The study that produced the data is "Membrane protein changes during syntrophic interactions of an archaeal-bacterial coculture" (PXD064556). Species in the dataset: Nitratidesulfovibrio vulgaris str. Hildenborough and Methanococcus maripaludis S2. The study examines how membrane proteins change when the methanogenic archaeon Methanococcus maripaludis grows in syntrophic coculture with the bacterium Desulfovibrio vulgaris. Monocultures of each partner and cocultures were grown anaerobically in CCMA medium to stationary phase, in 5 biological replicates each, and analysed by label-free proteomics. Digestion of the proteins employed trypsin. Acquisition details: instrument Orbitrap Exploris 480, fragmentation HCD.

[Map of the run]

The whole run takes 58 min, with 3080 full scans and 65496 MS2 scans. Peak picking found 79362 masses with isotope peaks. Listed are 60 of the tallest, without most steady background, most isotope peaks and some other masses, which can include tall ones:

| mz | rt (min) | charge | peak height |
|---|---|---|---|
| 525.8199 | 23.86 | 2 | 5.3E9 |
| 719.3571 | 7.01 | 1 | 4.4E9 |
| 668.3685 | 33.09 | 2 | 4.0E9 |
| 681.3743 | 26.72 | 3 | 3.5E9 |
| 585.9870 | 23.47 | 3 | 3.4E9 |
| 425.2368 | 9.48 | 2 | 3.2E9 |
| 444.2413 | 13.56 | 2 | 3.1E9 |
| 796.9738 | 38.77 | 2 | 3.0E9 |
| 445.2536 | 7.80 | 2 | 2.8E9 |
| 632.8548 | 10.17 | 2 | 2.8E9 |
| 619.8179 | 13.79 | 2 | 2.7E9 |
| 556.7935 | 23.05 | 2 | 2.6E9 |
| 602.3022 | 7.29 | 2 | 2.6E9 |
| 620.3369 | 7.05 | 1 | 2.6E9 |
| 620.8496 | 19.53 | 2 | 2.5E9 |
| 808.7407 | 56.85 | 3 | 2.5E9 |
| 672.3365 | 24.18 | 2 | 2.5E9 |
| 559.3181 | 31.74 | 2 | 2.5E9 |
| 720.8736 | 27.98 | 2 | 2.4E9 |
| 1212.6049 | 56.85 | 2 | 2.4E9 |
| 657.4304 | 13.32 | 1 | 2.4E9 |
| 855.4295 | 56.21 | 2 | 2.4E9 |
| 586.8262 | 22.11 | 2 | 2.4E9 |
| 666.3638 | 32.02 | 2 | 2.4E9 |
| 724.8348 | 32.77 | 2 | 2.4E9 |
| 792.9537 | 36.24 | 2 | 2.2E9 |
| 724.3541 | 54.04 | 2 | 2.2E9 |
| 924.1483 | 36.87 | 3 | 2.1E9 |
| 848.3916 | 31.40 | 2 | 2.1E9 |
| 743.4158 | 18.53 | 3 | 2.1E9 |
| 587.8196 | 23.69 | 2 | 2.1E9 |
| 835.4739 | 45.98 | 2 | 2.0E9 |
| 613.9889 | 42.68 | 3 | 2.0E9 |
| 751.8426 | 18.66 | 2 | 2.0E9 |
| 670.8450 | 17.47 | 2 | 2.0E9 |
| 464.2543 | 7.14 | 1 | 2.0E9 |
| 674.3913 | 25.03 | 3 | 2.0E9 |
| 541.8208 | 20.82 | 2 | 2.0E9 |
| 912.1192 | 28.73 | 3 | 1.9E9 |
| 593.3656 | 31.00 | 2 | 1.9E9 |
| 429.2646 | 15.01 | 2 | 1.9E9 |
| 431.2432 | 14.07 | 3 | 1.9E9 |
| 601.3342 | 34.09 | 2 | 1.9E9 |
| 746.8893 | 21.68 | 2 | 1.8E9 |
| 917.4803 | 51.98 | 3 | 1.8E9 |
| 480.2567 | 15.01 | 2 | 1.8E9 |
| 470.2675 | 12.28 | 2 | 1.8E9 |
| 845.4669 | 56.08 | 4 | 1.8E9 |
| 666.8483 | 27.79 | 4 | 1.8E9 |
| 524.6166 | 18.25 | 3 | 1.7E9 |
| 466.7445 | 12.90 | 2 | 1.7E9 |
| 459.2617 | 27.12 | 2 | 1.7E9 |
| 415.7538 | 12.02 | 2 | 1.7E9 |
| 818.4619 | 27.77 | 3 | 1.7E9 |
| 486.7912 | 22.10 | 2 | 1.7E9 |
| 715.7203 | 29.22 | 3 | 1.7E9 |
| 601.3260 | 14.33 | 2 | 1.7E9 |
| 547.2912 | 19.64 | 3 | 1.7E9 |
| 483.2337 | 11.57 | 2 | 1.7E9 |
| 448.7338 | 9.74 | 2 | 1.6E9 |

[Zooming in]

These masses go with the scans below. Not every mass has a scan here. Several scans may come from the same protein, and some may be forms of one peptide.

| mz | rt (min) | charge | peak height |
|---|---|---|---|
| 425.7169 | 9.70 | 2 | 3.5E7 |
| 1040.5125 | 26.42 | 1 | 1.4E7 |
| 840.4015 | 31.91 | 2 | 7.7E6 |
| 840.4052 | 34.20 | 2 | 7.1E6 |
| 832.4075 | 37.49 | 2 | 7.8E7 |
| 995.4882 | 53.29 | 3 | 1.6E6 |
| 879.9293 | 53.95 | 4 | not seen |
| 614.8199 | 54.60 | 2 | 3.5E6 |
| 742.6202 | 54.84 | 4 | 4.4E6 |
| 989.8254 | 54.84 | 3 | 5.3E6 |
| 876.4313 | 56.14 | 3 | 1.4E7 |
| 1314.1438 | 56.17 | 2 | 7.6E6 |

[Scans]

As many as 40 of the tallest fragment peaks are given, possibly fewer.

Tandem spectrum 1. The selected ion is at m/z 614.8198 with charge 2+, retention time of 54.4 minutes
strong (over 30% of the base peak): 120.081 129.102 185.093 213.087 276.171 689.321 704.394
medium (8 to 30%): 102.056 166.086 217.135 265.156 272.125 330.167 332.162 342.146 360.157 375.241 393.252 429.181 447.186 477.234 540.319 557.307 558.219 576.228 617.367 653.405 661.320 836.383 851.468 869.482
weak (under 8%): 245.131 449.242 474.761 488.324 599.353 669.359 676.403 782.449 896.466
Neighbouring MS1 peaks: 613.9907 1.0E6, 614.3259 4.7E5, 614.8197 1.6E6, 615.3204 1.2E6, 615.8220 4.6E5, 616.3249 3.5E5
Sequences that fit:
  DPFSEIFKVF | 99%
What each peak is: 166.086 is y1 | 265.156 is y2 | 393.252 is y3 | 540.319 is y4 | 653.405 is y5 | 782.449 is y6 | 869.482 is y7 | 557.307 is y9^2 | 213.087 is b2 | 360.157 is b3 | 447.186 is b4 | 576.228 is b5 | 689.321 is b6 | 836.383 is b7 | 375.241 is y3-18 | 851.468 is y7-18 | 342.146 is b3-18 | 429.181 is b4-18 | 558.219 is b5-18 | 185.093 is a2 | 332.162 is a3 | 661.320 is a6 | 217.135 is int(PF-28) | 245.131 is int(PF) | 276.171 is int(FK) | 330.167 is int(SEI) | 477.234 is int(FSEI) | 488.324 is int(IFKV) | 102.056 is imm E | 120.081 is imm F

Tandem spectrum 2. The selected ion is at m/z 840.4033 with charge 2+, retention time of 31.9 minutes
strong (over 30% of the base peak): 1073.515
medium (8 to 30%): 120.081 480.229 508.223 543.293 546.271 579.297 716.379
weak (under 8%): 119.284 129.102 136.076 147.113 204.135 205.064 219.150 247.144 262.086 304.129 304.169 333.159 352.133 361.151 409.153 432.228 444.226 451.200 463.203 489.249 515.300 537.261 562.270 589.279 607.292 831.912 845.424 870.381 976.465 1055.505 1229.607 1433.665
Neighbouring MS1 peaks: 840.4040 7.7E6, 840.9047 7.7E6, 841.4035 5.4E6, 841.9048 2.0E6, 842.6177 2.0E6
Sequences that fit:
  VFGM[Oxidation]GVPMEGLGGPMGK | 99%
What each peak is: 147.113 is y1 | 204.135 is y2 | 432.228 is y4 | 489.249 is y5 | 546.271 is y6 | 716.379 is y8 | 845.424 is y9 | 976.465 is y10 | 1073.515 is y11 | 537.261 is y11^2 | 1229.607 is y13 | 1433.665 is y15 | 247.144 is b2 | 304.169 is b3 | 451.200 is b4 | 508.223 is b5 | 607.292 is b6 | 129.102 is y1-18 | 1055.505 is y11-18 | 444.226 is b5-64 | 543.293 is b6-64 | 589.279 is b6-18 | 219.150 is a2 | 480.229 is a5 | 579.297 is a6 | 205.064 is int(GM[Oxidation]) | 262.086 is int(GM[Oxidation]G) | 352.133 is int(FGM[Oxidation]) | 409.153 is int(FGM[Oxidation]G) | 120.081 is imm F

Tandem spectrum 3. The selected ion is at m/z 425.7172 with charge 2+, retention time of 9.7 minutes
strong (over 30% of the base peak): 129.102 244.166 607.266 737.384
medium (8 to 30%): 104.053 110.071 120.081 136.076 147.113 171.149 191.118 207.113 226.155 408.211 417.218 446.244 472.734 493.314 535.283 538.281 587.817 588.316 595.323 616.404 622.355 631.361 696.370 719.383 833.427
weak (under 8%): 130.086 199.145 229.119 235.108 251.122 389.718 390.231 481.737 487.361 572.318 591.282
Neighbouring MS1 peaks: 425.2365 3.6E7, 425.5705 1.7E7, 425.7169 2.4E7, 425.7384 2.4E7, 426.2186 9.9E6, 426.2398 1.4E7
Sequences that fit:
  MFGRDPK | 95%
What each peak is: 147.113 is y1 | 244.166 is y2 | 572.318 is y5 | 719.383 is y6 | 607.266 is b5 | 129.102 is y1-18 | 130.086 is y1-17 | 226.155 is y2-18 | 251.122 is a2 | 104.053 is imm M | 120.081 is imm F

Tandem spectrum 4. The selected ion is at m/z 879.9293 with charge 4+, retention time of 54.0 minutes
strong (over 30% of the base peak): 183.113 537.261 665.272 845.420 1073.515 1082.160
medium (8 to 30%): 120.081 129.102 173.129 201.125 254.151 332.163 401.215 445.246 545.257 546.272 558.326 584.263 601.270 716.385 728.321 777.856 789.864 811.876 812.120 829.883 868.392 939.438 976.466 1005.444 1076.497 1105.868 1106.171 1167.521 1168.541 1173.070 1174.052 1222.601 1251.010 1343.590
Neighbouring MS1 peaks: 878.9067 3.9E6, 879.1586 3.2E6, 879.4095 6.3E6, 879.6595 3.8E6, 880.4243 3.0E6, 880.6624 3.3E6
Compared with scan 2, the neutral mass is about 1836.90 Da heavier. Shared peaks include scan 2's y6, y8, y9, y10, y11 and y11^2.
Sequences that fit:
  [Acetyl]-M[Oxidation]FGRDPKDPFSEIFKVFGMGVPMEGLGGPMGK | 85%
What each peak is: 546.272 is y6 | 716.385 is y8 | 845.420 is y9 | 976.466 is y10 | 1073.515 is y11 | 537.261 is y11^2 | 665.272 is b5 | 1005.444 is b8 | 789.864 is b13^2 | 1173.070 is b20^2 | 1222.601 is b21^2 | 129.102 is y1-18 | 1343.590 is y14-17 | 601.270 is b5-64 | 254.151 is int(GVP) | 332.163 is int(PFS) | 120.081 is imm F

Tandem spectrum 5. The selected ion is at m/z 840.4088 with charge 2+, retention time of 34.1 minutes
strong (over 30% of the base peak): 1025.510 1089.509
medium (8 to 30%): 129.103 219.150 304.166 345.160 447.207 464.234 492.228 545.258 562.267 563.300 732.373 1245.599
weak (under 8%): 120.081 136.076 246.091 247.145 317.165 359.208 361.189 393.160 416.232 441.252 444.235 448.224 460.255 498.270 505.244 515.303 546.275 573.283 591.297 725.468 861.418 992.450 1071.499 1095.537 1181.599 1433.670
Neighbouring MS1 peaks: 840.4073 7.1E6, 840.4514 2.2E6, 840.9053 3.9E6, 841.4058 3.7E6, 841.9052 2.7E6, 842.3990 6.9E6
Same precursor as scan 2, but 2 min later. A modification may sit on another residue here, which would move the fragments between the two sites. The peaks in common include scan 2's b2, b3 and y15.
Sequences that fit:
  VFGMGVPMEGLGGPM[Oxidation]GK | 99%
What each peak is: 448.224 is y4 | 505.244 is y5 | 562.267 is y6 | 732.373 is y8 | 861.418 is y9 | 992.450 is y10 | 1089.509 is y11 | 545.258 is y11^2 | 1245.599 is y13 | 1433.670 is y15 | 247.145 is b2 | 304.166 is b3 | 492.228 is b5 | 591.297 is b6 | 129.103 is y1-18 | 498.270 is y6-64 | 1025.510 is y11-64 | 1071.499 is y11-18 | 1181.599 is y13-64 | 573.283 is b6-18 | 219.150 is a2 | 464.234 is a5 | 563.300 is a6 | 246.091 is int(GMG) | 345.160 is int(GMGV) | 393.160 is int(FGMG) | 120.081 is imm F

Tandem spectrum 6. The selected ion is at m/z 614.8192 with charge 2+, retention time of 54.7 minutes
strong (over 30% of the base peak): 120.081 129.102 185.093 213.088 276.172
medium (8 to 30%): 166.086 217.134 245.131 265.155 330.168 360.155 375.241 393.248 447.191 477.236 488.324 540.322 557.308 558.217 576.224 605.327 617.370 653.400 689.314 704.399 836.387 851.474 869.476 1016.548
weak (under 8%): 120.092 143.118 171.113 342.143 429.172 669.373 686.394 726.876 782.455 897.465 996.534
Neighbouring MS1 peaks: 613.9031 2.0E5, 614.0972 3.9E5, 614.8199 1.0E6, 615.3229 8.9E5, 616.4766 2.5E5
Same precursor as scan 1 and at about the same time. Shared peaks include scan 1's y1, y2, y3, y4, y5, y6, y7 and y9^2.
Sequences that fit:
  DPFSEIFKVF | 99%
What each peak is: 166.086 is y1 | 265.155 is y2 | 393.248 is y3 | 540.322 is y4 | 653.400 is y5 | 782.455 is y6 | 869.476 is y7 | 1016.548 is y8 | 557.308 is y9^2 | 213.088 is b2 | 360.155 is b3 | 447.191 is b4 | 576.224 is b5 | 689.314 is b6 | 836.387 is b7 | 375.241 is y3-18 | 851.474 is y7-18 | 342.143 is b3-18 | 429.172 is b4-18 | 558.217 is b5-18 | 185.093 is a2 | 217.134 is int(PF-28) | 245.131 is int(PF) | 276.172 is int(FK) | 330.168 is int(SEI) | 477.236 is int(FSEI) | 488.324 is int(IFKV) | 120.081 is imm F

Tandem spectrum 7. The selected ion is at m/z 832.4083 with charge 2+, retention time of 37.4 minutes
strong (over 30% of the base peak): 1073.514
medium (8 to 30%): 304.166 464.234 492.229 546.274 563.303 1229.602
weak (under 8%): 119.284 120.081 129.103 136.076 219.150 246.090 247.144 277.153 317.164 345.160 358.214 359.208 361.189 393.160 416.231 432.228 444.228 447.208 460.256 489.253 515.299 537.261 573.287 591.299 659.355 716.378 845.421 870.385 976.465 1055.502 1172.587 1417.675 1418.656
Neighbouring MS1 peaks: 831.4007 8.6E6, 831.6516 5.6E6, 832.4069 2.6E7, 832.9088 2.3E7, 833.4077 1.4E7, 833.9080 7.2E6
Against scan 2, the neutral mass is about 15.99 Da lighter. The peaks in common include scan 2's y5, y6, y8, y9, y10, y11, y11^2 and y13. Shifted by that mass: scan 2's b5 to 492.229, b6 to 591.299, y15 to 1417.675.
Sequences that fit:
  VFGMGVPMEGLGGPMGK | 99%
What each peak is: 432.228 is y4 | 489.253 is y5 | 546.274 is y6 | 659.355 is y7 | 716.378 is y8 | 845.421 is y9 | 976.465 is y10 | 1073.514 is y11 | 537.261 is y11^2 | 1172.587 is y12 | 1229.602 is y13 | 1417.675 is y15 | 247.144 is b2 | 304.166 is b3 | 492.229 is b5 | 591.299 is b6 | 129.103 is y1-18 | 317.164 is y3-18 | 1055.502 is y11-18 | 573.287 is b6-18 | 219.150 is a2 | 464.234 is a5 | 563.303 is a6 | 246.090 is int(GMG) | 345.160 is int(GMGV) | 393.160 is int(FGMG) | 120.081 is imm F

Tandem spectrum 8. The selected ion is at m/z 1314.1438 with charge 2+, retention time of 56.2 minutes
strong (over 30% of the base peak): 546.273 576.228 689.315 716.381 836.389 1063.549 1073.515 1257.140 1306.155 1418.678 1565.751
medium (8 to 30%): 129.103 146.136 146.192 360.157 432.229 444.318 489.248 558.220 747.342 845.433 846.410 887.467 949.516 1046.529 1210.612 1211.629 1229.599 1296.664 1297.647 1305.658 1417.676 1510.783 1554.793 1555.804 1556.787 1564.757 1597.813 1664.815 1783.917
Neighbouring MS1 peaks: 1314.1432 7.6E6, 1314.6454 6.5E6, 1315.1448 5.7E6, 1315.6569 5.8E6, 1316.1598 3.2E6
Against scan 7, this peptide measures about 963.47 Da heavier. The peaks in common include scan 7's y4, y5, y6, y8, y9, y11, y13 and y15. Shifted by that mass: scan 7's b2 to 1210.612 (b10 here), b6 to 1554.793 (b14 here).
Sequences that fit:
  DPFSEIFKVFGMGVPMEGLGGPMGK | 99%
What each peak is: 432.229 is y4 | 489.248 is y5 | 546.273 is y6 | 716.381 is y8 | 845.433 is y9 | 1073.515 is y11 | 1229.599 is y13 | 1417.676 is y15 | 1564.757 is y16 | 360.157 is b3 | 576.228 is b5 | 689.315 is b6 | 836.389 is b7 | 1063.549 is b9 | 1210.612 is b10 | 1554.793 is b14 | 129.103 is y1-18 | 558.220 is b5-18 | 1046.529 is b9-17 | 1418.678 is y15 iso1 | 1555.804 is b14 iso1

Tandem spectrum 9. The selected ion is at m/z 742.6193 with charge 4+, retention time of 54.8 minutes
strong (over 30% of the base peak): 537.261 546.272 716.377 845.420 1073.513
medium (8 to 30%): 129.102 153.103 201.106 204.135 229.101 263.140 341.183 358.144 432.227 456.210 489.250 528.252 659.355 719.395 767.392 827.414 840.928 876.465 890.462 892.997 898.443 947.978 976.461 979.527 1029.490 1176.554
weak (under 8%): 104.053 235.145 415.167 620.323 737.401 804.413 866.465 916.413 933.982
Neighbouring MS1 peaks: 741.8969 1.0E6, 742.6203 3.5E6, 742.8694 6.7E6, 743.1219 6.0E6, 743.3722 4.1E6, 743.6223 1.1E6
Against scan 8, this peptide measures about 340.18 Da heavier. Recurring here: that scan's y4, y5, y6, y8, y9 and y11. Moved by the same mass: scan 8's b5 to 916.413 (b8 here), b6 to 1029.490 (b9 here), b7 to 1176.554 (b10 here).
Sequences that fit:
  DPKDPFSEIFKVFGMGVPMEGLGGPMGK | 99%
What each peak is: 204.135 is y2 | 432.227 is y4 | 489.250 is y5 | 546.272 is y6 | 659.355 is y7 | 716.377 is y8 | 845.420 is y9 | 976.461 is y10 | 1073.513 is y11 | 537.261 is y11^2 | 341.183 is b3 | 456.210 is b4 | 916.413 is b8 | 1029.490 is b9 | 1176.554 is b10 | 804.413 is b14^2 | 898.443 is b16^2 | 947.978 is b17^2 | 129.102 is y1-18 | 827.414 is y9-18 | 528.252 is y11-18^2 | 767.392 is b13-17^2 | 201.106 is int(PM-28) | 229.101 is int(PM) | 358.144 is int(PME) | 415.167 is int(PMEG) | 104.053 is imm M

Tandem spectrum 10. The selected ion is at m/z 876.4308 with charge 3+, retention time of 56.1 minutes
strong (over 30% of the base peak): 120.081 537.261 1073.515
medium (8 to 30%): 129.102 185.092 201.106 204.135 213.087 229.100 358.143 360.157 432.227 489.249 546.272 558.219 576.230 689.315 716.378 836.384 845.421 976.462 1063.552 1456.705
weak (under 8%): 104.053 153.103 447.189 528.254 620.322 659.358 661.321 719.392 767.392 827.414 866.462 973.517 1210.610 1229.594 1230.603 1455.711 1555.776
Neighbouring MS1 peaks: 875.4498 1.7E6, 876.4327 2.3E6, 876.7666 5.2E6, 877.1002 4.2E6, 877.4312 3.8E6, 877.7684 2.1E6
Same neutral mass as scan 8, at another charge and at about the same time. Recurring here: that scan's b10, y4, y5, y6, y8, y9, y11 and y13.
Sequences that fit:
  DPFSEIFKVFGMGVPMEGLGGPMGK | 99%
What each peak is: 204.135 is y2 | 432.227 is y4 | 489.249 is y5 | 546.272 is y6 | 659.358 is y7 | 716.378 is y8 | 845.421 is y9 | 976.462 is y10 | 1073.515 is y11 | 537.261 is y11^2 | 1229.594 is y13 | 213.087 is b2 | 360.157 is b3 | 447.189 is b4 | 576.230 is b5 | 689.315 is b6 | 836.384 is b7 | 1063.552 is b9 | 1210.610 is b10 | 1455.711 is b13 | 129.102 is y1-18 | 827.414 is y9-18 | 528.254 is y11-18^2 | 558.219 is b5-18 | 185.092 is a2 | 661.321 is a6 | 201.106 is int(PM-28) | 229.100 is int(PM) | 358.143 is int(PME) | 104.053 is imm M | 120.081 is imm F | 1230.603 is y13 iso1 | 1456.705 is b13 iso1

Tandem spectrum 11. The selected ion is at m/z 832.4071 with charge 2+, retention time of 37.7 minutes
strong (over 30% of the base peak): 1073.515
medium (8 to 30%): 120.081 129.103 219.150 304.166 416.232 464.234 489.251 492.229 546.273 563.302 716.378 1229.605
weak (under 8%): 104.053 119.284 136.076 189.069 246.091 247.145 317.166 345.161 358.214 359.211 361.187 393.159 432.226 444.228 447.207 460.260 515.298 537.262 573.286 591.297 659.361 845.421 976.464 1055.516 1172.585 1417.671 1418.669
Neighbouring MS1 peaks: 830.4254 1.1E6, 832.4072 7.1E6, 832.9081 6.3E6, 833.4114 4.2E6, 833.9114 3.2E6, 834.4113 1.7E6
Same precursor as scan 7 and at about the same time. Recurring here: that scan's y8, y9, y10, y11, y11^2, y12, y13 and y15.
Sequences that fit:
  VFGMGVPMEGLGGPMGK | 99%
What each peak is: 432.226 is y4 | 489.251 is y5 | 546.273 is y6 | 659.361 is y7 | 716.378 is y8 | 845.421 is y9 | 976.464 is y10 | 1073.515 is y11 | 537.262 is y11^2 | 1172.585 is y12 | 1229.605 is y13 | 1417.671 is y15 | 247.145 is b2 | 304.166 is b3 | 492.229 is b5 | 591.297 is b6 | 129.103 is y1-18 | 317.166 is y3-18 | 573.286 is b6-18 | 219.150 is a2 | 464.234 is a5 | 563.302 is a6 | 189.069 is int(GM) | 246.091 is int(GMG) | 345.161 is int(GMGV) | 393.159 is int(FGMG) | 104.053 is imm M | 120.081 is imm F | 1418.669 is y15 iso1

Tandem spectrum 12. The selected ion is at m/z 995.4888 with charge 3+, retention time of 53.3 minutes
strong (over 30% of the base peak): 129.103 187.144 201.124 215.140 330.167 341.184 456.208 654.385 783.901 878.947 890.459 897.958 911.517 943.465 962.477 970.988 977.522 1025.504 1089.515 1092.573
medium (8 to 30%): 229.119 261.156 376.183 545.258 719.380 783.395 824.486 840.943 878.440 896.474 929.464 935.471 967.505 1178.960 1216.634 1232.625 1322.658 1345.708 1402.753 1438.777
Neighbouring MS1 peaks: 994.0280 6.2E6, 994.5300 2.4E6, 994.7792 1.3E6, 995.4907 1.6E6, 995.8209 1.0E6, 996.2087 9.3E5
Sequences that fit:
  DPKDPFSEIFKVFGMGVPM[Oxidation]EGLGGPMGK isolated at M+1 | 20%
  DPKDPFSEIFKVFGMGVPMEGLGGPM[Oxidation]GK isolated at M+1 | 15%
The doubt is over which residue is modified.
What each peak is (first sequence): 1089.515 is y11 | 545.258 is y11^2 | 341.184 is b3 | 456.208 is b4 | 129.103 is y1-18 | 1025.504 is y20-18^2

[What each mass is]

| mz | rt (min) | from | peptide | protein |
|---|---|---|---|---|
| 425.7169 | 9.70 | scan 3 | MFGRDPK | hsp20 |
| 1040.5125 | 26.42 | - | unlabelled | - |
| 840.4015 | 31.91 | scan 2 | VFGM[Oxidation]GVPMEGLGGPMGK | hsp20 |
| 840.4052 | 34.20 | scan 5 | VFGMGVPMEGLGGPM[Oxidation]GK | hsp20 |
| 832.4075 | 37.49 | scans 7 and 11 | VFGMGVPMEGLGGPMGK | hsp20 |
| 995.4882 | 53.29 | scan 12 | DPKDPFSEIFKVFGMGVPM[Oxidation]EGLGGPMGK isolated at M+1 (only a guess) | hsp20, if the peptide is right |
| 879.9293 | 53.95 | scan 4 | [Acetyl]-M[Oxidation]FGRDPKDPFSEIFKVFGMGVPMEGLGGPMGK | hsp20 |
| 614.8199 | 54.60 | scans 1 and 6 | DPFSEIFKVF | hsp20 |
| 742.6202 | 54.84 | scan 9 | DPKDPFSEIFKVFGMGVPMEGLGGPMGK | hsp20 |
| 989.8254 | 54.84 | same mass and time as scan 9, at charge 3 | DPKDPFSEIFKVFGMGVPMEGLGGPMGK | hsp20 |
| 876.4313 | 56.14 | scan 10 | DPFSEIFKVFGMGVPMEGLGGPMGK | hsp20 |
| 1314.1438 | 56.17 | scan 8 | DPFSEIFKVFGMGVPMEGLGGPMGK | hsp20 |

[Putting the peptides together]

- Scans 1, 2, 3, 4, 5, 6, 7, 8, 9, 10 and 11: 6 peptides of Heat shock protein Hsp20 (hsp20, Q6LZE5). These scans cover residues 1-32 of its 154 residues. Scan 12 may belong here too.